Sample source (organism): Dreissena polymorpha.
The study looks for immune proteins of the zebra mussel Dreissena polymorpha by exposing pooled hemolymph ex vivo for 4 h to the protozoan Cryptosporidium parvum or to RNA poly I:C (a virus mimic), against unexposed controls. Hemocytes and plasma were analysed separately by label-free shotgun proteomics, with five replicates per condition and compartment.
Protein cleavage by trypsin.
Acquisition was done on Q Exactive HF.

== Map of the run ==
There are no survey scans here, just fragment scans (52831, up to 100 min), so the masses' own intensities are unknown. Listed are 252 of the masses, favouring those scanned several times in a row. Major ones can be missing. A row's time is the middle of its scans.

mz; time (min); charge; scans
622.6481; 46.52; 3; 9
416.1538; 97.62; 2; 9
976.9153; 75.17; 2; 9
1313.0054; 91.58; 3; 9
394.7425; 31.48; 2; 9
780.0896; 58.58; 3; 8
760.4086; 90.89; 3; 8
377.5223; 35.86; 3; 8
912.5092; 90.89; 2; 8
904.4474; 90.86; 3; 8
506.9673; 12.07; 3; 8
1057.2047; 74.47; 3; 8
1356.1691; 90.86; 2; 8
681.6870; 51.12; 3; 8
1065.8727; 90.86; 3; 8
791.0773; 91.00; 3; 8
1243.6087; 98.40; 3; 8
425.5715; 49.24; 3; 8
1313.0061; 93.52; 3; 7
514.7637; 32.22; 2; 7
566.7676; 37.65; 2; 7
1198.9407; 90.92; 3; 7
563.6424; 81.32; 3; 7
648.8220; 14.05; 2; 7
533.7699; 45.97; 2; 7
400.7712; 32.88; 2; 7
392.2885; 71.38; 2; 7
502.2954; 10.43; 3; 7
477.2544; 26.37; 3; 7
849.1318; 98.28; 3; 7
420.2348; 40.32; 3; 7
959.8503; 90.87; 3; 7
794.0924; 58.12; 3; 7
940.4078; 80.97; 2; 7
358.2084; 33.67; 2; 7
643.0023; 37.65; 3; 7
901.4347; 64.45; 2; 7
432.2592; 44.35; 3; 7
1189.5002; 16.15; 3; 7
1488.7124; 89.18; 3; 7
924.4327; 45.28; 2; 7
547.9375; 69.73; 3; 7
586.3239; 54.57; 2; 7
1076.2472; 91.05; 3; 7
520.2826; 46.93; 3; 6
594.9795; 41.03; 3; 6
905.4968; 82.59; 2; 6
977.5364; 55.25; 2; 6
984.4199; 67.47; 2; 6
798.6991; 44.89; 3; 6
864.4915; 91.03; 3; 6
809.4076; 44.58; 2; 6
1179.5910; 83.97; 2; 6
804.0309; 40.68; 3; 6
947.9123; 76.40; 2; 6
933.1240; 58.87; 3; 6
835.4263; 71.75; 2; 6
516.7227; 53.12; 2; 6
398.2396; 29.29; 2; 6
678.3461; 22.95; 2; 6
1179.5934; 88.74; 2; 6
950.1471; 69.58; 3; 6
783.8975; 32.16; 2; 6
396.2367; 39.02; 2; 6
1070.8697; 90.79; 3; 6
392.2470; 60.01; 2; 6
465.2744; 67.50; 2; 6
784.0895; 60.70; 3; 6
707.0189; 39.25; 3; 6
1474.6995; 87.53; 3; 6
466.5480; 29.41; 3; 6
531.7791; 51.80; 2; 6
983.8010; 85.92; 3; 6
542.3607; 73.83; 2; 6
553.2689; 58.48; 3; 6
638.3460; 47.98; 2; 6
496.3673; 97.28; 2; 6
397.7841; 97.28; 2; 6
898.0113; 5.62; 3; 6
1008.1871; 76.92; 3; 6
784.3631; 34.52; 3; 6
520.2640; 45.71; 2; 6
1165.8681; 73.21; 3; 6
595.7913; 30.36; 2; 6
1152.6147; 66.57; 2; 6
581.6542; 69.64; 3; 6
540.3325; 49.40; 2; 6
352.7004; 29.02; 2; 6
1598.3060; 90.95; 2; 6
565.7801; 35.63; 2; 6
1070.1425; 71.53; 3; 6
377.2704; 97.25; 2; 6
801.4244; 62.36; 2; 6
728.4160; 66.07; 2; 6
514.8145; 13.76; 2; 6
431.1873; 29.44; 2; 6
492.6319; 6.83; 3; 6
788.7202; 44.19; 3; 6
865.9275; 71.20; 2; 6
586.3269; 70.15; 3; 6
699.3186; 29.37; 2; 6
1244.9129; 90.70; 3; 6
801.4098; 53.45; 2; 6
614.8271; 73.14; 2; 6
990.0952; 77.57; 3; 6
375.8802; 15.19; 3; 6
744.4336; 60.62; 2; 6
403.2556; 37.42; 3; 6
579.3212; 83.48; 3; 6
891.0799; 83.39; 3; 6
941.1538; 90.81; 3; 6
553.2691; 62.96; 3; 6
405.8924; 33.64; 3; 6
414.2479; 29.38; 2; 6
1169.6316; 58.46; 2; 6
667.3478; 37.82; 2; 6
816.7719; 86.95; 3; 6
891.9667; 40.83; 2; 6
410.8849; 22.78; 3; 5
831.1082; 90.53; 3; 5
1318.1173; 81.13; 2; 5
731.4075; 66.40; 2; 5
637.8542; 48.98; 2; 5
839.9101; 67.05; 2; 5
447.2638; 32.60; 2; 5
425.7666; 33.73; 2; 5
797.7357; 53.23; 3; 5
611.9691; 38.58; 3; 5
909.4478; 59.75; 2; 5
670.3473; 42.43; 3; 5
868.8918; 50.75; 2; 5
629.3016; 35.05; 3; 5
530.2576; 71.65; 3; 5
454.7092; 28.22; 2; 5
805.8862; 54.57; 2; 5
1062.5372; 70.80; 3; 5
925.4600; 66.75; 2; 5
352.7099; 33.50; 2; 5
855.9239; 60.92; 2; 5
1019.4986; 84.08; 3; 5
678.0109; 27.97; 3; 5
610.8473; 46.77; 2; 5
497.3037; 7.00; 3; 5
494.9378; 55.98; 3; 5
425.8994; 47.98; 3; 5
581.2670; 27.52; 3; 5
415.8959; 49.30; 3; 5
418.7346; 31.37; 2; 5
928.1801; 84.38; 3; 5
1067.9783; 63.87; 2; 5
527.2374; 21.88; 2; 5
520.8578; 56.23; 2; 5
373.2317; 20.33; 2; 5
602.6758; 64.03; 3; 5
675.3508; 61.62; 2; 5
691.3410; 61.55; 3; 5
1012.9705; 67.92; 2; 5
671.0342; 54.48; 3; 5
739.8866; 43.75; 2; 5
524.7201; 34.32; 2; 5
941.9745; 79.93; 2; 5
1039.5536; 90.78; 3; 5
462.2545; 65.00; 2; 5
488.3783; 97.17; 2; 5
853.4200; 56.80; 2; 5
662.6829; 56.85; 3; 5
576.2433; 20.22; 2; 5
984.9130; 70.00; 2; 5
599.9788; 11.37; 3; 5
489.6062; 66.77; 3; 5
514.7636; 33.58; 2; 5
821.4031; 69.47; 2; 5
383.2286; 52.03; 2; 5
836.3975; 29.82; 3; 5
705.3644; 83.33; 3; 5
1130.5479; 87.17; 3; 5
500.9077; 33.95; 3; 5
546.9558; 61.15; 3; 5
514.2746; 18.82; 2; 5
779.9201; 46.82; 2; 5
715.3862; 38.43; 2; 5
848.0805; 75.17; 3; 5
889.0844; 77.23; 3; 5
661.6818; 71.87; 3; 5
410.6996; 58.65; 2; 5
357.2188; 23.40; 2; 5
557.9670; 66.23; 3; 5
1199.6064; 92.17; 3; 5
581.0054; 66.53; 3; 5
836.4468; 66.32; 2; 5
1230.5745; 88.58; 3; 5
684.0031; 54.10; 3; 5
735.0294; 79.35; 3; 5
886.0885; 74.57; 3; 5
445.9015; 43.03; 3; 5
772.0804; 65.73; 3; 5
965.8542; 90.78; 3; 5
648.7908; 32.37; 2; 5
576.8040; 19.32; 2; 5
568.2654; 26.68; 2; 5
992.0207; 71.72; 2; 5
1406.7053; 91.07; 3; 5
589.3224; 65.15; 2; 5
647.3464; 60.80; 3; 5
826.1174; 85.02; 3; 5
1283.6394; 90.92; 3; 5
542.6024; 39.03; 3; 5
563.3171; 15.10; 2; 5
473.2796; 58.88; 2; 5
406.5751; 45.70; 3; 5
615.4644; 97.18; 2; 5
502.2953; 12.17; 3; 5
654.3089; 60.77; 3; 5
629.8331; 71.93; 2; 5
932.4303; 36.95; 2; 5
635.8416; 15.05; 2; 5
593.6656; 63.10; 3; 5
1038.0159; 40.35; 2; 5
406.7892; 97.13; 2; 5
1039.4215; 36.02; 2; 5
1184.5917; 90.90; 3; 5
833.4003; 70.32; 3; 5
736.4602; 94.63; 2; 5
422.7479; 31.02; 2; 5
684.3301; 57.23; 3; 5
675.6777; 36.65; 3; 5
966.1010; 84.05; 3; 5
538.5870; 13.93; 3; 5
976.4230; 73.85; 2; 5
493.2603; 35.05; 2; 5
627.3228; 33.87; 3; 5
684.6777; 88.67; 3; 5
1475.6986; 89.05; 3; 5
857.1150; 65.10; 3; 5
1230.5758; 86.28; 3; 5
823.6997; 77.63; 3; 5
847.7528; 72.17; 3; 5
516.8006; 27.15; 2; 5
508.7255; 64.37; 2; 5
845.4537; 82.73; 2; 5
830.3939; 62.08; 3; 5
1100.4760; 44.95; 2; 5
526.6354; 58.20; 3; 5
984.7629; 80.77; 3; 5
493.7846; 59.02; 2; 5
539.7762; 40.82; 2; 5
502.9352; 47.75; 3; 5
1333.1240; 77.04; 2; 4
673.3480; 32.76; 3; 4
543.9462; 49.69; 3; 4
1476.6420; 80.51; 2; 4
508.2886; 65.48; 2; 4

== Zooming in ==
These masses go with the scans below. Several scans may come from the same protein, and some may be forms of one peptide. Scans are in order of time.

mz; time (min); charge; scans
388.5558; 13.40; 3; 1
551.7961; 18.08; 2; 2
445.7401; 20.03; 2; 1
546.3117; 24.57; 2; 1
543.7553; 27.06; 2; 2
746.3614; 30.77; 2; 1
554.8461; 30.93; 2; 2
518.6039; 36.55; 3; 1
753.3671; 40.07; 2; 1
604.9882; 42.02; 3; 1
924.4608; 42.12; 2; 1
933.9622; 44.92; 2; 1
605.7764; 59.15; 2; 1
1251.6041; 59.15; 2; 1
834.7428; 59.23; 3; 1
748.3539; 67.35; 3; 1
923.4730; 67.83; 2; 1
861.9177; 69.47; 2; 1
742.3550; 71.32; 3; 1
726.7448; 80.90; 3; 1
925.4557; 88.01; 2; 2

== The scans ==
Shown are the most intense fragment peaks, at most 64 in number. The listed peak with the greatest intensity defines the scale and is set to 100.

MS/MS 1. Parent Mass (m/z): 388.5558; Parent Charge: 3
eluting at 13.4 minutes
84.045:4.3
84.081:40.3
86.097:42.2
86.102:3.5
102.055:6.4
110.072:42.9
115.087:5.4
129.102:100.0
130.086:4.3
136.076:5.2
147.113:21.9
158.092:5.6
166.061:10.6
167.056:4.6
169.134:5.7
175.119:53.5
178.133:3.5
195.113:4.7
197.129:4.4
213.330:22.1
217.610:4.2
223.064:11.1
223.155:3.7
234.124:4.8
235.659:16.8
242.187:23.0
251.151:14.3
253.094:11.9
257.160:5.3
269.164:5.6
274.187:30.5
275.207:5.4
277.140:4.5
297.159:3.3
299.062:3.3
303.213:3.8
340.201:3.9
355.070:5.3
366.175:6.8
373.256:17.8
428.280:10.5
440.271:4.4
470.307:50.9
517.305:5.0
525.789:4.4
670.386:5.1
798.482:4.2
Match: LHDKAEPVVR, probability 0.99
Protein: Aminoglycoside phosphotransferase domain-containing protein (DPMN_187918, A0A9D4DQD2)
Assigned peaks:
175.119 y1+
274.187 y2+
373.256 y3+
470.307 y4+
235.659 y4++
670.386 y6+
798.482 y7+
525.789 y9++
251.151 b2+
366.175 b3+
158.092 y1-NH3+
257.160 y2-NH3+
223.155 a2+
169.134 internal-PV-CO
197.129 internal-PV
253.094 internal-HD
84.045 Imm-E-H2O
84.081 Imm-K-NH3
86.097 Imm-L/I
102.055 Imm-E
110.072 Imm-H

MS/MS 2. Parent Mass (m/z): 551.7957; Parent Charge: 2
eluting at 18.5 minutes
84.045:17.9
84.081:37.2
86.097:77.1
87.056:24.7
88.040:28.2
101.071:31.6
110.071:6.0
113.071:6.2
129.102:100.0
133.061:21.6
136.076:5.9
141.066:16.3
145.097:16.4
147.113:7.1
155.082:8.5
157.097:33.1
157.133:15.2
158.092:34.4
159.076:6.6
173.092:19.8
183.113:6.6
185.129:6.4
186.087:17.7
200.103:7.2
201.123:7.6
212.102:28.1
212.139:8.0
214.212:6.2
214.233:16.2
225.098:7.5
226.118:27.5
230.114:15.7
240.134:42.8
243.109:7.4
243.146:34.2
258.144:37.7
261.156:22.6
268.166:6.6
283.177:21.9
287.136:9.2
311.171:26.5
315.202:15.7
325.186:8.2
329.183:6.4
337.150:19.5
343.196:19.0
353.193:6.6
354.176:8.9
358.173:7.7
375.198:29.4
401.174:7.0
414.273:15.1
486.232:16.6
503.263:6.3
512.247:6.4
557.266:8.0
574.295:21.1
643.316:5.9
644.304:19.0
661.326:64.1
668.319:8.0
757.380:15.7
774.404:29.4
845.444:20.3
Match: VGTALSAQNKN, probability 0.99
Protein: F-actin-capping protein subunit alpha (DPMN_121042, A0A9D4GM09)
Assigned peaks:
133.061 y1+
261.156 y2+
375.198 y3+
503.263 y4+
574.295 y5+
661.326 y6+
774.404 y7+
845.444 y8+
157.097 b2+
258.144 b3+
329.183 b4+
243.146 y2-H2O+
358.173 y3-NH3+
486.232 y4-NH3+
557.266 y5-NH3+
643.316 y6-H2O+
644.304 y6-NH3+
757.380 y7-NH3+
240.134 b3-H2O+
311.171 b4-H2O+
129.102 a2+
141.066 internal-GT-H2O
145.097 internal-TA-CO
155.082 internal-TA-H2O
157.133 internal-AL-CO
159.076 internal-GT
173.092 internal-TA
183.113 internal-LS-H2O
185.129 internal-AL
200.103 internal-AQ
201.123 internal-LS
212.102 internal-GTA-H2O
230.114 internal-GTA
243.109 internal-QN
287.136 internal-SAQ
343.196 internal-GTAL
84.045 Imm-Q-NH3
84.081 Imm-K-NH3
86.097 Imm-L/I
87.056 Imm-N
101.071 Imm-Q

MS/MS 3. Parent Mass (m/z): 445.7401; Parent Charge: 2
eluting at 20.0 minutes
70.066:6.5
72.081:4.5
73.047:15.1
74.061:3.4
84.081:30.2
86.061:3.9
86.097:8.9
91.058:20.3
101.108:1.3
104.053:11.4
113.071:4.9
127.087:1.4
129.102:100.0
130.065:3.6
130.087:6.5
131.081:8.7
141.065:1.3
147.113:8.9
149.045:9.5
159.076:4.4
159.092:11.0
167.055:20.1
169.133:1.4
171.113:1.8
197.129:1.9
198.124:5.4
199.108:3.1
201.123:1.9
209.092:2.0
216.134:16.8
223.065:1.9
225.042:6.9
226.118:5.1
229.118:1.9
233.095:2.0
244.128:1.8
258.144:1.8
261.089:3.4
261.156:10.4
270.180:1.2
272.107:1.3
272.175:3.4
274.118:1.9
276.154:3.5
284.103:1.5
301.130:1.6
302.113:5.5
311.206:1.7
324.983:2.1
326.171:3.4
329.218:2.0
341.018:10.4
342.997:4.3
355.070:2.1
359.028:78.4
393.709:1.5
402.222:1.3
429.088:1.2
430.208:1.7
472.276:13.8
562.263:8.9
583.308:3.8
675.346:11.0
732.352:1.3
Match: SKIDWNK, probability 0.85 or something unlisted, probability 0.15
Protein: F-actin-capping protein subunit alpha (DPMN_121042, A0A9D4GM09)
Assigned peaks:
147.113 y1+
261.156 y2+
562.263 y4+
675.346 y5+
402.222 y6++
216.134 b2+
329.218 b3+
129.102 y1-H2O+
130.087 y1-NH3+
244.128 y2-NH3+
430.208 y3-NH3+
393.709 y6-NH3++
198.124 b2-H2O+
199.108 b2-NH3+
311.206 b3-H2O+
84.081 Imm-K-NH3
86.097 Imm-L/I
101.108 Imm-K
159.092 Imm-W

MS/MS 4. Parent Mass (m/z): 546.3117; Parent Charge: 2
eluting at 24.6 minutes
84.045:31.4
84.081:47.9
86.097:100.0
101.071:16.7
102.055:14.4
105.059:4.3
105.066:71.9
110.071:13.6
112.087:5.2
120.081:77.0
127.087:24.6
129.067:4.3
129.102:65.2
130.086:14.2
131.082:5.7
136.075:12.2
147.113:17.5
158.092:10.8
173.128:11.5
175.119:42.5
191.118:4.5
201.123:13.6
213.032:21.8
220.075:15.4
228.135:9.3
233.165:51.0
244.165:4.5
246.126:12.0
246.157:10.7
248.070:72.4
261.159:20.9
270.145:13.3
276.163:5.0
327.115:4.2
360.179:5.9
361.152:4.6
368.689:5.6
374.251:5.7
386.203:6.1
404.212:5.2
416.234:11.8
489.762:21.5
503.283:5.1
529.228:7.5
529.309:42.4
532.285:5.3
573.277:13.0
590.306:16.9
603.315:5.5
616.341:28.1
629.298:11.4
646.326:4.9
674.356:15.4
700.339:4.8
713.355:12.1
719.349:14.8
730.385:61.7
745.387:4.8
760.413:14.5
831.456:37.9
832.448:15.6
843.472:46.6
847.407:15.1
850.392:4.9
Match: LFAEKVQEK, probability 0.70 or something unlisted, probability 0.30
Protein: Cytosol aminopeptidase (DPMN_167154, A0A9D4IYI9), if the peptide is right
Assigned peaks:
147.113 y1+
404.212 y3+
503.283 y4+
760.413 y6+
831.456 y7+
416.234 y7++
489.762 y8++
261.159 b2+
129.102 y1-H2O+
130.086 y1-NH3+
386.203 y3-H2O+
233.165 a2+
84.045 Imm-E-H2O
84.081 Imm-K-NH3
86.097 Imm-L/I
101.071 Imm-Q
102.055 Imm-E
120.081 Imm-F

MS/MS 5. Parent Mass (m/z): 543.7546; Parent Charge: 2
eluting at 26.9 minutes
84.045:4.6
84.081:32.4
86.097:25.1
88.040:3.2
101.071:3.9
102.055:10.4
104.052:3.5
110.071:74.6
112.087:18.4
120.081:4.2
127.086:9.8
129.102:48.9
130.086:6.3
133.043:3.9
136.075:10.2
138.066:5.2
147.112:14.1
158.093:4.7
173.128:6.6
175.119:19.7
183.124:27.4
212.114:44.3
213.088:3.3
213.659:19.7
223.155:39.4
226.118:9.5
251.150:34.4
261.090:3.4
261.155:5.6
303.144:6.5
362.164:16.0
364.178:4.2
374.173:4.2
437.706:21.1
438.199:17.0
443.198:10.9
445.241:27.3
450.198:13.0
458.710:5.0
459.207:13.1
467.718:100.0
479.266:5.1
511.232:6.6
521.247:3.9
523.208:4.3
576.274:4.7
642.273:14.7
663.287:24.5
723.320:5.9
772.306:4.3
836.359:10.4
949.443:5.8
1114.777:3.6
Match: HLMEMPSNK, probability 0.90
Protein: Cytosol aminopeptidase (DPMN_167154, A0A9D4IYI9)
Assigned peaks:
147.112 y1+
261.155 y2+
445.241 y4+
576.274 y5+
836.359 y7+
949.443 y8+
251.150 b2+
511.232 b4+
642.273 b5+
129.102 y1-H2O+
130.086 y1-NH3+
364.178 b3-H2O+
223.155 a2+
374.173 internal-LME
84.045 Imm-E-H2O
84.081 Imm-K-NH3
86.097 Imm-L/I
102.055 Imm-E
104.052 Imm-M
110.071 Imm-H

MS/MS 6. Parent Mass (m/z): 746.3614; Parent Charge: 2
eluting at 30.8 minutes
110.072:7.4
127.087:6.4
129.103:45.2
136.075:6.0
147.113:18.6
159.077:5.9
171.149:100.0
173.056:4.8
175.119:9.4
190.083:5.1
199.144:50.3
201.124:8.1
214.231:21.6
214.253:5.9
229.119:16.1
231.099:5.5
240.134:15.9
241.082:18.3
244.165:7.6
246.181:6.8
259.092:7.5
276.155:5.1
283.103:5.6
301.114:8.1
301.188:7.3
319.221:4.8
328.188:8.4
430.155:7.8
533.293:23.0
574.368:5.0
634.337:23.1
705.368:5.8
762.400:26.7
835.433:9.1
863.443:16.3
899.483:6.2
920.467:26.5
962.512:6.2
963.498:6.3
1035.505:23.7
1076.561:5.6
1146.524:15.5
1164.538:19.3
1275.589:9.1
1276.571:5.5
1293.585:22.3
Match: VVEEDGTGATGSLEK, probability 0.99
Protein: non-specific serine/threonine protein kinase (DPMN_097458, A0A9D4LBT6)
Assigned peaks:
147.113 y1+
276.155 y2+
533.293 y5+
634.337 y6+
705.368 y7+
762.400 y8+
863.443 y9+
920.467 y10+
1035.505 y11+
1164.538 y12+
1293.585 y13+
199.144 b2+
328.188 b3+
129.103 y1-H2O+
1146.524 y12-H2O+
1275.589 y13-H2O+
1276.571 y13-NH3+
171.149 a2+
159.077 internal-GT
173.056 internal-DG
201.124 internal-SL
229.119 internal-VE
231.099 internal-EE-CO
241.082 internal-EE-H2O
259.092 internal-EE

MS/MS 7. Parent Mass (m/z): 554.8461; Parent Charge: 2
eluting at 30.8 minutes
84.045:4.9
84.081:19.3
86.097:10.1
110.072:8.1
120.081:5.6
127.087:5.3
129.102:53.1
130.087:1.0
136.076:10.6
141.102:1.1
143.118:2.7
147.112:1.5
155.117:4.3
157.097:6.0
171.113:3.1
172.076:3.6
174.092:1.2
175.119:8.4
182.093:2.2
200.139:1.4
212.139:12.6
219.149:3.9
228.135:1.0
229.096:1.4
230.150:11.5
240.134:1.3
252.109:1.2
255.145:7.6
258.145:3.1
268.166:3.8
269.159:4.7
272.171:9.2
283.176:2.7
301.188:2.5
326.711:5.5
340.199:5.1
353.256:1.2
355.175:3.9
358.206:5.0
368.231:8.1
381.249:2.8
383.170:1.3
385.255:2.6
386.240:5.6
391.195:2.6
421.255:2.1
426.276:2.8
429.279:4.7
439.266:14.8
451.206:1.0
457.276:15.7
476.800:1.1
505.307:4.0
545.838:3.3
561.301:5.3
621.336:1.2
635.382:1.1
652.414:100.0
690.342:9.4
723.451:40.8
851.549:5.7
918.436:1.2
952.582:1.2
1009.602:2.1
Match: unknown

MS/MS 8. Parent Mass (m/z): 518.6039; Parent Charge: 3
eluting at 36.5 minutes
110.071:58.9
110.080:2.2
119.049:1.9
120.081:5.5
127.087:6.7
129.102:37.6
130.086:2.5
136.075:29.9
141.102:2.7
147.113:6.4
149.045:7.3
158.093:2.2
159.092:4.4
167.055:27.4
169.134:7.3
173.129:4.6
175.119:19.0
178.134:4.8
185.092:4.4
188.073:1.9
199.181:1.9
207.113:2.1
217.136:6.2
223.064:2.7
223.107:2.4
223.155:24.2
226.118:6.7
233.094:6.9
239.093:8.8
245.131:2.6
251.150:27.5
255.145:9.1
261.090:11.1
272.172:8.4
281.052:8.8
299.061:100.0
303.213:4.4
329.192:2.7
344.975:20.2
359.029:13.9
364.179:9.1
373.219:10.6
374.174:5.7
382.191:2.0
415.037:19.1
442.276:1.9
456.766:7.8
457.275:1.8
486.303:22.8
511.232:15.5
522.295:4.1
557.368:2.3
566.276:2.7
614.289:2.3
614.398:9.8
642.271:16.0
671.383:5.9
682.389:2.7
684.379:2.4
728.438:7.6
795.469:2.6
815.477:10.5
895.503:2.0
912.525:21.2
Relative to scan 5, this peptide measures about 467.30 Da heavier. Shared peaks include that scan's b2+, b4+ and b5+. Moved by the same mass: that scan's y1+ to 614.398 (y5+ here), y2+ to 728.438 (y6+ here), y4+ to 912.525 (y8+ here).
Match: HLMEMPSNKLTPR, probability 0.99
Protein: Cytosol aminopeptidase (DPMN_167154, A0A9D4IYI9)
Assigned peaks:
175.119 y1+
272.172 y2+
373.219 y3+
486.303 y4+
614.398 y5+
728.438 y6+
815.477 y7+
912.525 y8+
456.766 y8++
251.150 b2+
382.191 b3+
511.232 b4+
642.271 b5+
158.093 y1-NH3+
255.145 y2-NH3+
895.503 y8-NH3+
364.179 b3-H2O+
223.155 a2+
185.092 internal-PS
217.136 internal-LM-CO
233.094 internal-ME-CO
245.131 internal-LM
261.090 internal-ME
374.174 internal-LME
457.275 internal-NKLT
110.071 Imm-H

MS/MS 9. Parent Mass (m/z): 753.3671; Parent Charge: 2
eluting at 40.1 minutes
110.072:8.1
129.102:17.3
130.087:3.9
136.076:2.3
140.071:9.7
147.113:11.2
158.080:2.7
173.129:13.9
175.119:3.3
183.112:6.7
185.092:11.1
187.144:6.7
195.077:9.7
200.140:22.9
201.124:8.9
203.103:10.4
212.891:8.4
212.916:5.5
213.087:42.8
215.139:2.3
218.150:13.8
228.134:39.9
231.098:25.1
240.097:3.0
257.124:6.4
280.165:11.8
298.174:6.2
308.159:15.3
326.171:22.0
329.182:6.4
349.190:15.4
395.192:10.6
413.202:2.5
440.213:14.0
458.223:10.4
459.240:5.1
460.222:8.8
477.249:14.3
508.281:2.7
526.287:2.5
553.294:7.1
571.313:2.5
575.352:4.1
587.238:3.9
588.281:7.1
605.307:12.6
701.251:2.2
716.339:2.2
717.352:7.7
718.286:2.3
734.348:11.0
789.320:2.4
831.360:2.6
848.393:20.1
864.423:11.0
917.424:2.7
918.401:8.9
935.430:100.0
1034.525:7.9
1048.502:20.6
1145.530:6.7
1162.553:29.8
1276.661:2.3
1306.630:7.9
Match: ETINISNEQQMAK, probability 0.99
Protein: F-actin-capping protein subunit alpha (DPMN_121042, A0A9D4GM09)
Assigned peaks:
147.113 y1+
218.150 y2+
349.190 y3+
477.249 y4+
605.307 y5+
734.348 y6+
848.393 y7+
935.430 y8+
1048.502 y9+
1162.553 y10+
231.098 b2+
458.223 b4+
571.313 b5+
129.102 y1-H2O+
130.087 y1-NH3+
200.140 y2-H2O+
201.124 y2-NH3+
459.240 y4-H2O+
460.222 y4-NH3+
588.281 y5-NH3+
716.339 y6-H2O+
831.360 y7-NH3+
918.401 y8-NH3+
1145.530 y10-NH3+
213.087 b2-H2O+
326.171 b3-H2O+
440.213 b4-H2O+
553.294 b5-H2O+
203.103 a2+
187.144 internal-TI-CO
215.139 internal-TI
228.134 internal-IN
257.124 internal-QQ
329.182 internal-TIN

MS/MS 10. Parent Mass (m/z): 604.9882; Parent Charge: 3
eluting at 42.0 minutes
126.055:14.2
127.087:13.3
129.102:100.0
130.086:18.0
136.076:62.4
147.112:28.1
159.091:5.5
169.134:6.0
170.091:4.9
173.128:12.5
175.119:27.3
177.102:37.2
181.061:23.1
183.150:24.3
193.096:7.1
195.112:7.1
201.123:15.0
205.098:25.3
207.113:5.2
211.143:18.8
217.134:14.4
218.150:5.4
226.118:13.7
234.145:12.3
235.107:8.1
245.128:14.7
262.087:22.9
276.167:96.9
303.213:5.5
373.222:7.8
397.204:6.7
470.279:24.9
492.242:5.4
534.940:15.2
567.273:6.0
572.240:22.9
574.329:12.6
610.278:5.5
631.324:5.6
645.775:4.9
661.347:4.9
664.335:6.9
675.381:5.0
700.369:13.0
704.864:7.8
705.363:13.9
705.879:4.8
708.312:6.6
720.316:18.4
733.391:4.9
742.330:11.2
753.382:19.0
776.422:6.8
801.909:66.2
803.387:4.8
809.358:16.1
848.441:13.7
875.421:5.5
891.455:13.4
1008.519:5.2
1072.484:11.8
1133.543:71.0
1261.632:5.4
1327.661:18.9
Match: IPPPFKPQVTSETDTR, probability 0.99
Protein: non-specific serine/threonine protein kinase (DPMN_097458, A0A9D4LBT6)
Assigned peaks:
175.119 y1+
276.167 y2+
492.242 y4+
708.312 y6+
809.358 y7+
1133.543 y10+
567.273 y10++
1261.632 y11+
631.324 y11++
704.864 y12++
753.382 y13++
801.909 y14++
534.940 y14+++
211.143 b2+
183.150 a2+
373.222 internal-PFK
470.279 internal-PPFK

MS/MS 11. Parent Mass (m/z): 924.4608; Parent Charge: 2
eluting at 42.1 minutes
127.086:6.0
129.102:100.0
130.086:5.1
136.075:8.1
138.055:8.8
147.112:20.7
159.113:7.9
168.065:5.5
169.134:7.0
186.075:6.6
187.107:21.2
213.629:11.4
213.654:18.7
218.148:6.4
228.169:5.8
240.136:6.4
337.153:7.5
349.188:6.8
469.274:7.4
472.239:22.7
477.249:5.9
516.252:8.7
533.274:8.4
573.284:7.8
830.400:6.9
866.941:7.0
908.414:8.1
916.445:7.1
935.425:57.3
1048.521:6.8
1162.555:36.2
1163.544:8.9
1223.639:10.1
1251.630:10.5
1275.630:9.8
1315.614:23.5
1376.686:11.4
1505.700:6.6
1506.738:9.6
Compared with scan 9, this peptide measures about 342.19 Da heavier. Recurring here: that scan's y1+, y2+, y3+, y4+, y8+, y9+ and y10+. Moved by the same mass: scan 9's b2+ to 573.284 (b5+ here).
Match: DVKETINISNEQQMAK, probability 0.99
Protein: F-actin-capping protein subunit alpha (DPMN_121042, A0A9D4GM09)
Assigned peaks:
147.112 y1+
218.148 y2+
349.188 y3+
477.249 y4+
935.425 y8+
1048.521 y9+
1162.555 y10+
1275.630 y11+
1376.686 y12+
1505.700 y13+
866.941 y15++
472.239 b4+
573.284 b5+
129.102 y1-H2O+
130.086 y1-NH3+
516.252 y9-NH3++
187.107 a2+
228.169 internal-VK

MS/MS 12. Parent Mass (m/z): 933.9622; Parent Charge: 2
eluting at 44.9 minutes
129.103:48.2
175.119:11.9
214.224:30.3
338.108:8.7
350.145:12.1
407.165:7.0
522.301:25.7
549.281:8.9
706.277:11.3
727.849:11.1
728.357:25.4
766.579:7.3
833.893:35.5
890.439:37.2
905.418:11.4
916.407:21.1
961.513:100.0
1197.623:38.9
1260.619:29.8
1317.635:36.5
Match: AKPDHGPSDPLNDFTVR as its M+1 isotope, probability 0.90
Protein: non-specific serine/threonine protein kinase (DPMN_097458, A0A9D4LBT6)
Assigned peaks:
175.119 y1+
522.301 y4+
961.513 y8+
1260.619 y11+
1317.635 y12+
727.849 y13++
833.893 y15++
549.281 b5+
905.418 b9+
350.145 internal-PDH
407.165 internal-PDHG
728.357 y13++ isotope

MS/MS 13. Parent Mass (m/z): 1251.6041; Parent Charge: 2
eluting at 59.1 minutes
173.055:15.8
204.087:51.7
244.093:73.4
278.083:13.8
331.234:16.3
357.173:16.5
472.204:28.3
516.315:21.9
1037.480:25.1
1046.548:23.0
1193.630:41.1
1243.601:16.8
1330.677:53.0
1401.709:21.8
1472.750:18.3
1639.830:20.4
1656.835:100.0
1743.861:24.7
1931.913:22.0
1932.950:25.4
Match: DGAIDVTSSPSAAHFNSLSEGQLAK, probability 0.99
Protein: Cytosol aminopeptidase (DPMN_167154, A0A9D4IYI9)
Assigned peaks:
331.234 y3+
516.315 y5+
1046.548 y10+
1330.677 y12+
1401.709 y13+
1472.750 y14+
1656.835 y16+
1743.861 y17+
173.055 b2+
244.093 b3+
357.173 b4+
472.204 b5+

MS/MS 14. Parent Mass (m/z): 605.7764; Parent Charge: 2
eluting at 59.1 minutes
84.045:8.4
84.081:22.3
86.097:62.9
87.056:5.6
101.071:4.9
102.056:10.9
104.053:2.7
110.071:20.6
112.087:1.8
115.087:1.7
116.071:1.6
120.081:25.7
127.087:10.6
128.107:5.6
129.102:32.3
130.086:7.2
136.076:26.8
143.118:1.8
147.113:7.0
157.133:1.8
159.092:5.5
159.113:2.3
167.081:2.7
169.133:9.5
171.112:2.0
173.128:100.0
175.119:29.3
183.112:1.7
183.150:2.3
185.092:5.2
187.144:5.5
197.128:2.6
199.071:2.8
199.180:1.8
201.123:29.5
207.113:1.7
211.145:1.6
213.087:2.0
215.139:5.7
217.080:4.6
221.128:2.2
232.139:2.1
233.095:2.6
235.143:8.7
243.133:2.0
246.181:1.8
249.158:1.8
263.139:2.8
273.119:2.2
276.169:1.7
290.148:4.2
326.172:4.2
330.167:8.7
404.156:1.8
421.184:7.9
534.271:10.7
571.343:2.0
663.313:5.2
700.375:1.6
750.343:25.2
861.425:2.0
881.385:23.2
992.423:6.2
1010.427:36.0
Match: SIEMSELMDR, probability 0.99
Protein: Peptidase C14 caspase domain-containing protein (DPMN_178169, A0A9D4IIF4)
Assigned peaks:
175.119 y1+
290.148 y2+
421.184 y3+
534.271 y4+
663.313 y5+
750.343 y6+
881.385 y7+
1010.427 y8+
201.123 b2+
330.167 b3+
273.119 y2-NH3+
404.156 y3-NH3+
992.423 y8-H2O+
183.112 b2-H2O+
173.128 a2+
199.071 internal-SE-H2O
215.139 internal-IE-CO
217.080 internal-SE
243.133 internal-IE
84.045 Imm-E-H2O
86.097 Imm-L/I
102.056 Imm-E
104.053 Imm-M
112.087 Imm-R-NH3

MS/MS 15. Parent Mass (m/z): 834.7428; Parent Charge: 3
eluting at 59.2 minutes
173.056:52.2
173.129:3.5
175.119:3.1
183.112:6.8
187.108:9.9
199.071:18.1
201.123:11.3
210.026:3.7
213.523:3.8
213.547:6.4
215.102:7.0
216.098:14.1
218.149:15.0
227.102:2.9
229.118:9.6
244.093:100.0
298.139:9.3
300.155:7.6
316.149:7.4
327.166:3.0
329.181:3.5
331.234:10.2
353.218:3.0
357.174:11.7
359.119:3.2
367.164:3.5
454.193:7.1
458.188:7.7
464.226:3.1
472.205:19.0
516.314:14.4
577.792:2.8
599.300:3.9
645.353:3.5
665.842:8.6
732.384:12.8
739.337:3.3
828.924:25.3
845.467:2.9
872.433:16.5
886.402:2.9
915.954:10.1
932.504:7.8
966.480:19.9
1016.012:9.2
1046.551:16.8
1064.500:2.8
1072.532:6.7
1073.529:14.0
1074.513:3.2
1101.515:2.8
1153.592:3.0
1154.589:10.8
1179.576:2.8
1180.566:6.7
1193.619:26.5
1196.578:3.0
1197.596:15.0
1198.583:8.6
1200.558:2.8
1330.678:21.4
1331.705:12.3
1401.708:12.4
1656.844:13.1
The same neutral mass as scan 13, at another charge and at about the same time. The peaks in common include that scan's b4+, b5+, y3+, y5+, y10+, y12+, y13+ and y16+.
Match: DGAIDVTSSPSAAHFNSLSEGQLAK, probability 0.99
Protein: Cytosol aminopeptidase (DPMN_167154, A0A9D4IYI9)
Assigned peaks:
218.149 y2+
331.234 y3+
516.314 y5+
645.353 y6+
732.384 y7+
845.467 y8+
932.504 y9+
1046.551 y10+
1193.619 y11+
1330.678 y12+
665.842 y12++
1401.708 y13+
1656.844 y16+
828.924 y16++
872.433 y17++
915.954 y18++
966.480 y19++
1016.012 y20++
1073.529 y21++
173.056 b2+
244.093 b3+
357.174 b4+
472.205 b5+
1101.515 b12+
201.123 y2-NH3+
1064.500 y21-H2O++
454.193 b5-H2O+
216.098 a3+
329.181 a4+
187.108 internal-DV-CO
215.102 internal-DV
229.118 internal-ID
298.139 internal-DVT-H2O
300.155 internal-AID
316.149 internal-DVT
327.166 internal-PSAA
464.226 internal-PSAAH

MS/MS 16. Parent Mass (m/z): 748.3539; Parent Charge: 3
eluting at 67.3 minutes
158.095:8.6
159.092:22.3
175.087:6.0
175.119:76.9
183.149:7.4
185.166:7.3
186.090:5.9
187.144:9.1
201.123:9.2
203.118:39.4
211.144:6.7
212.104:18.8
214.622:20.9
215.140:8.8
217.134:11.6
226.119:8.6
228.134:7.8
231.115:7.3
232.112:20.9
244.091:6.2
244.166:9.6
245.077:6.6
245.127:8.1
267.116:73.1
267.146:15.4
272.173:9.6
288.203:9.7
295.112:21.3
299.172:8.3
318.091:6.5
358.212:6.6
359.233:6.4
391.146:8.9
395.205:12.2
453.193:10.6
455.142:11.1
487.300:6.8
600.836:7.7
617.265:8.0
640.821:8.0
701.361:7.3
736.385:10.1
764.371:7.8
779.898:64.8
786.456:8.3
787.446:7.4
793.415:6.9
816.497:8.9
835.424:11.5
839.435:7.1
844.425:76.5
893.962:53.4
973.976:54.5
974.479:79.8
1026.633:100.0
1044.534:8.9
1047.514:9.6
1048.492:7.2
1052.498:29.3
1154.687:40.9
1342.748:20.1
Match: M[Oxidation]FC[Carbamidomethyl]VESAAEREEWIQAIR as its M+2 isotope, probability 0.99
Protein: non-specific serine/threonine protein kinase (DPMN_097458, A0A9D4LBT6)
Assigned peaks:
175.119 y1+
288.203 y2+
359.233 y3+
487.300 y4+
786.456 y6+
1044.534 y8+
600.836 y9++
736.385 y12++
779.898 y13++
844.425 y14++
893.962 y15++
973.976 y16++
1047.514 y17++
295.112 b2+
455.142 b3+
158.095 y1-NH3+
835.424 y14-H2O++
231.115 b2-CH4SO+
391.146 b3-CH4SO+
267.116 a2+
159.092 Imm-W
974.479 y16++ isotope

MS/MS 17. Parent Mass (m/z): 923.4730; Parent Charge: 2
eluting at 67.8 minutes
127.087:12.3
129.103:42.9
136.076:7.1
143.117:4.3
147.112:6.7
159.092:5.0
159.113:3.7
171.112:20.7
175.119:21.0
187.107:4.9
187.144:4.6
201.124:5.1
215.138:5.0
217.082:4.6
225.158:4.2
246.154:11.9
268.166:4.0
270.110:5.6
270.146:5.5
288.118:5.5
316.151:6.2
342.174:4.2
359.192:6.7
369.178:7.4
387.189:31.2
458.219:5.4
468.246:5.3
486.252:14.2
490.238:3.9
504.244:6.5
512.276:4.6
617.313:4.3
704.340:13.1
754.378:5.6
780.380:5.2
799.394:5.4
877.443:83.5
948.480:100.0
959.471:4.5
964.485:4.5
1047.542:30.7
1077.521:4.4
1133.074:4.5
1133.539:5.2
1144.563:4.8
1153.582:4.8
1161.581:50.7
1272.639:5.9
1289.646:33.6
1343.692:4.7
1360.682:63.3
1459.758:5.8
Match: VATDVAQNVAPYLEEAR, probability 0.99
Protein: sphinganine-1-phosphate aldolase (DPMN_034766, A0A9D4RK11)
Assigned peaks:
175.119 y1+
246.154 y2+
504.244 y4+
780.380 y6+
877.443 y7+
948.480 y8+
1047.542 y9+
1161.581 y10+
1289.646 y11+
1360.682 y12+
1459.758 y13+
171.112 b2+
387.189 b4+
486.252 b5+
799.394 b8+
1144.563 y10-NH3+
1272.639 y11-NH3+
369.178 b4-H2O+
468.246 b5-H2O+
143.117 a2+
359.192 a4+
217.082 internal-TD
268.166 internal-VAP
270.110 internal-ATD-H2O
288.118 internal-ATD
316.151 internal-TDV
342.174 internal-QNV
136.076 Imm-Y

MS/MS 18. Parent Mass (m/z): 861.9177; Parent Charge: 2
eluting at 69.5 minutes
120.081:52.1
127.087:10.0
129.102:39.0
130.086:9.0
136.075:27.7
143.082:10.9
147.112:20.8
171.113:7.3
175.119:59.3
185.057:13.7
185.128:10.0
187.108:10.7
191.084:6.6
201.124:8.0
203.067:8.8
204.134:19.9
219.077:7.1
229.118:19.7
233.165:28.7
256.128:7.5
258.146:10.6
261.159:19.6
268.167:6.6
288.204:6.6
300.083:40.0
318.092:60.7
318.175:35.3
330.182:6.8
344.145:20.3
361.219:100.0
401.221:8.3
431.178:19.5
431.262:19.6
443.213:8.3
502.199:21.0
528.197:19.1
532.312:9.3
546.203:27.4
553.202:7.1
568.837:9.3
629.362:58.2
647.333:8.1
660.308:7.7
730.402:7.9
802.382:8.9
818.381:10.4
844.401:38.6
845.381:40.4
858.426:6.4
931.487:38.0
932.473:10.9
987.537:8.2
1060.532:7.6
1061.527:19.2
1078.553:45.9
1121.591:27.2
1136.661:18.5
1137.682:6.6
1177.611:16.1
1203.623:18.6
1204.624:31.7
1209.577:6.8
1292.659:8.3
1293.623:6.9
Match: DSDLDVFSNTPTINGK, probability 0.90
Protein: Peptidase C14 caspase domain-containing protein (DPMN_178169, A0A9D4IIF4)
Assigned peaks:
147.112 y1+
204.134 y2+
318.175 y3+
431.262 y4+
532.312 y5+
629.362 y6+
730.402 y7+
931.487 y9+
1078.553 y10+
1177.611 y11+
1292.659 y12+
203.067 b2+
318.092 b3+
431.178 b4+
546.203 b5+
129.102 y1-H2O+
130.086 y1-NH3+
187.108 y2-NH3+
1060.532 y10-H2O+
1061.527 y10-NH3+
185.057 b2-H2O+
300.083 b3-H2O+
528.197 b5-H2O+
201.124 internal-DL-CO
229.118 internal-DL
344.145 internal-DLD
443.213 internal-DLDV
120.081 Imm-F

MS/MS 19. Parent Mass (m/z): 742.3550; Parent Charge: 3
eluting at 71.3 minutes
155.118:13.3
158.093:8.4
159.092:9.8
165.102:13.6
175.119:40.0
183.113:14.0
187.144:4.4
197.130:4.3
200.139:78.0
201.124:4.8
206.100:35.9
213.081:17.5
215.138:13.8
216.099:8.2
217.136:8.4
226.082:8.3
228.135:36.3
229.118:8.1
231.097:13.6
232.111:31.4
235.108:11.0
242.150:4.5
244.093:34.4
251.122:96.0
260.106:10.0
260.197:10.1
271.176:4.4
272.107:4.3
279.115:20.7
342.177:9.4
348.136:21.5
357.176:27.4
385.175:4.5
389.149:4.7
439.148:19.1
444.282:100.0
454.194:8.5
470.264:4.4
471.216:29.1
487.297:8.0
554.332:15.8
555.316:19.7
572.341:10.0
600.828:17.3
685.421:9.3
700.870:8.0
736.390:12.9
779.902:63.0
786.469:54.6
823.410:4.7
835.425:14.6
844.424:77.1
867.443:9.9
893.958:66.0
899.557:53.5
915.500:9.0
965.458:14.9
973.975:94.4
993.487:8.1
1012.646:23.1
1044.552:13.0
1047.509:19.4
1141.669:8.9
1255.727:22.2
Match: MFC[Carbamidomethyl]VESAAEREEWIQAIR, probability 0.99
Protein: non-specific serine/threonine protein kinase (DPMN_097458, A0A9D4LBT6)
Assigned peaks:
175.119 y1+
487.297 y4+
786.469 y6+
915.500 y7+
1044.552 y8+
600.828 y9++
700.870 y11++
736.390 y12++
779.902 y13++
844.424 y14++
893.958 y15++
973.975 y16++
1047.509 y17++
279.115 b2+
439.148 b3+
158.093 y1-NH3+
271.176 y2-NH3+
835.425 y14-H2O++
965.458 y16-NH3++
251.122 a2+
201.124 internal-VE-CO
229.118 internal-VE
232.111 internal-C[Carbamidomethyl]V-CO
242.150 internal-IQ
260.106 internal-C[Carbamidomethyl]V
389.149 internal-C[Carbamidomethyl]VE
159.092 Imm-W
Probably co-isolated: NINEIITLQPSLK [z=2] - b2+ 228.135, y2+ 260.197, b3+ 342.177, y4+ 444.282, y5+ 572.341, y6+ 685.421, y8+ 899.557, y9+ 1012.646, y11+ 1255.727

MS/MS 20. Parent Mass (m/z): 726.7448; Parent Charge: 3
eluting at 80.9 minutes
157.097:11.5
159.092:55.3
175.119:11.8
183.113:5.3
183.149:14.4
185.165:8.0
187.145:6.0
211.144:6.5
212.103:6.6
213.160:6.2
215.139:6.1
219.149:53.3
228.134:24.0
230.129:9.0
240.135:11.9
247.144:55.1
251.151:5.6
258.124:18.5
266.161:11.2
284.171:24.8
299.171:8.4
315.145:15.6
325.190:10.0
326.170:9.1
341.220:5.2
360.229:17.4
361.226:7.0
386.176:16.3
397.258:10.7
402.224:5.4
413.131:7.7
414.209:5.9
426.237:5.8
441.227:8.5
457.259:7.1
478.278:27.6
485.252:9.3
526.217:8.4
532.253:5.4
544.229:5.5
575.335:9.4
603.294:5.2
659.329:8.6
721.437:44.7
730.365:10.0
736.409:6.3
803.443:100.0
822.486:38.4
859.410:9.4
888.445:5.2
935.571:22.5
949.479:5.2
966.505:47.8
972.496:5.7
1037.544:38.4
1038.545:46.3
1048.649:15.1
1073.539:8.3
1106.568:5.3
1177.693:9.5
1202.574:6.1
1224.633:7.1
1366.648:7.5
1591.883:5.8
Match: VFIVQADDLELLTPNIIHK, probability 0.99
Protein: Peptidase C14 caspase domain-containing protein (DPMN_178169, A0A9D4IIF4)
Assigned peaks:
284.171 y2+
397.258 y3+
721.437 y6+
361.226 y6++
822.486 y7+
935.571 y8+
1048.649 y9+
1177.693 y10+
1591.883 y14+
247.144 b2+
360.229 b3+
888.445 b8+
266.161 y2-H2O+
219.149 a2+
299.171 internal-VQA
325.190 internal-PNI
341.220 internal-IVQ
426.237 internal-LTPN
575.335 internal-PNIIH
Probably co-isolated: VGAWAYPIDVFGR [z=2] - b2+ 157.097, y1+ 175.119, b3+ 228.134, y4+ 478.278, b5+ 485.252, y7+ 803.443, y8+ 966.505, y9+ 1037.544

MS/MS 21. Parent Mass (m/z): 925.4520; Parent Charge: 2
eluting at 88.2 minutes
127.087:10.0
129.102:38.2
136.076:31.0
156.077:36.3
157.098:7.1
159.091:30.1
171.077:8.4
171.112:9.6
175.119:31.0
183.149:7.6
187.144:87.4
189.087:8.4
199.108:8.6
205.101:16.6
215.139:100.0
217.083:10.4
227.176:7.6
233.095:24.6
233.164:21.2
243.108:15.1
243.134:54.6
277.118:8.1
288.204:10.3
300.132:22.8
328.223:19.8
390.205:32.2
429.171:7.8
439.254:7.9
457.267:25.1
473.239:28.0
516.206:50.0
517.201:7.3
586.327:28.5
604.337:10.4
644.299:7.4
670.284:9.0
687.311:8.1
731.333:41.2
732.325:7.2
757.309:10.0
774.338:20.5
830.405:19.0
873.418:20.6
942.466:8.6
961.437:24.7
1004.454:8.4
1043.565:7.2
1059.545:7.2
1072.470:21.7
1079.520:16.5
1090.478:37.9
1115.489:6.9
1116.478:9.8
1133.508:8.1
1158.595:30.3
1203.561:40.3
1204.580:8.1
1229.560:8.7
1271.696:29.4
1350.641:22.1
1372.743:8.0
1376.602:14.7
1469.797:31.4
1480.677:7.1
Match: TIIEFIEMVSK[Carbamyl]SEGSH, probability 0.85 or something unlisted, probability 0.15
Protein: Cytosol aminopeptidase (DPMN_167154, A0A9D4IYI9)
Assigned peaks:
156.077 y1+
243.108 y2+
300.132 y3+
429.171 y4+
516.206 y5+
687.311 y6+
774.338 y7+
873.418 y8+
1004.454 y9+
1133.508 y10+
215.139 b2+
328.223 b3+
457.267 b4+
604.337 b5+
670.284 y6-NH3+
757.309 y7-NH3+
1115.489 y10-H2O+
1116.478 y10-NH3+
1229.560 y11-NH3+
1376.602 y12-NH3+
439.254 b4-H2O+
586.327 b5-H2O+
187.144 a2+
189.087 internal-SE-CO
217.083 internal-SE
227.176 internal-II
243.134 internal-IE
277.118 internal-EF
390.205 internal-IEF

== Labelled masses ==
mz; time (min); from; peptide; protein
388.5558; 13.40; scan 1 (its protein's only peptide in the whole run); LHDKAEPVVR; Aminoglycoside phosphotransferase domain-containing protein (A0A9D4DQD2) (rests on one peptide)
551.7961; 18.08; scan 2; VGTALSAQNKN; F-actin-capping protein subunit alpha (A0A9D4GM09)
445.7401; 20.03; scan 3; SKIDWNK; F-actin-capping protein subunit alpha (A0A9D4GM09)
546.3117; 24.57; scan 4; LFAEKVQEK (uncertain); Cytosol aminopeptidase (A0A9D4IYI9), if the peptide is right
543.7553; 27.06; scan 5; HLMEMPSNK; Cytosol aminopeptidase (A0A9D4IYI9)
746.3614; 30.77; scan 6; VVEEDGTGATGSLEK; non-specific serine/threonine protein kinase (A0A9D4LBT6)
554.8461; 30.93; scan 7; unlabelled; -
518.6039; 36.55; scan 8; HLMEMPSNKLTPR; Cytosol aminopeptidase (A0A9D4IYI9)
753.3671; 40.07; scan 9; ETINISNEQQMAK; F-actin-capping protein subunit alpha (A0A9D4GM09)
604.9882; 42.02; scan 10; IPPPFKPQVTSETDTR; non-specific serine/threonine protein kinase (A0A9D4LBT6)
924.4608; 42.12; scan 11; DVKETINISNEQQMAK; F-actin-capping protein subunit alpha (A0A9D4GM09)
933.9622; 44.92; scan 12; AKPDHGPSDPLNDFTVR as its M+1 isotope; non-specific serine/threonine protein kinase (A0A9D4LBT6)
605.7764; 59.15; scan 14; SIEMSELMDR; Peptidase C14 caspase domain-containing protein (A0A9D4IIF4)
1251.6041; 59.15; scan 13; DGAIDVTSSPSAAHFNSLSEGQLAK; Cytosol aminopeptidase (A0A9D4IYI9)
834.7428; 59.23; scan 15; DGAIDVTSSPSAAHFNSLSEGQLAK; Cytosol aminopeptidase (A0A9D4IYI9)
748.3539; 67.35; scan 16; M[Oxidation]FC[Carbamidomethyl]VESAAEREEWIQAIR as its M+2 isotope; non-specific serine/threonine protein kinase (A0A9D4LBT6)
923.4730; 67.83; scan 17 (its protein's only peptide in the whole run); VATDVAQNVAPYLEEAR; sphinganine-1-phosphate aldolase (A0A9D4RK11) (rests on one peptide)
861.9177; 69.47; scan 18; DSDLDVFSNTPTINGK; Peptidase C14 caspase domain-containing protein (A0A9D4IIF4)
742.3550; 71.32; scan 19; MFC[Carbamidomethyl]VESAAEREEWIQAIR; non-specific serine/threonine protein kinase (A0A9D4LBT6)
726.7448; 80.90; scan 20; VFIVQADDLELLTPNIIHK; Peptidase C14 caspase domain-containing protein (A0A9D4IIF4)
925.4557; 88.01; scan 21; TIIEFIEMVSK[Carbamyl]SEGSH; Cytosol aminopeptidase (A0A9D4IYI9)

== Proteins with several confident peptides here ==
- Scans 2, 3, 9 and 11: 4 peptides of F-actin-capping protein subunit alpha (DPMN_121042, A0A9D4GM09). These scans cover residues 210-225, 266-272 and 278-288 of its 288 residues.
- Scans 5, 8, 13, 15 and 21: 4 peptides of Cytosol aminopeptidase (DPMN_167154, A0A9D4IYI9). These scans cover residues 16-40, 185-197 and 490-505 of its 505 residues. Scan 4 may belong here too.
- Scans 6, 10, 12, 16 and 19: 4 peptides of non-specific serine/threonine protein kinase (DPMN_097458, A0A9D4LBT6). These scans cover residues 43-59, 88-105, 113-127 and 407-422 of its 486 residues.
- Scans 14, 18 and 20: 3 peptides of Peptidase C14 caspase domain-containing protein (DPMN_178169, A0A9D4IIF4). These scans cover residues 139-148, 161-179 and 263-278 of its 312 residues.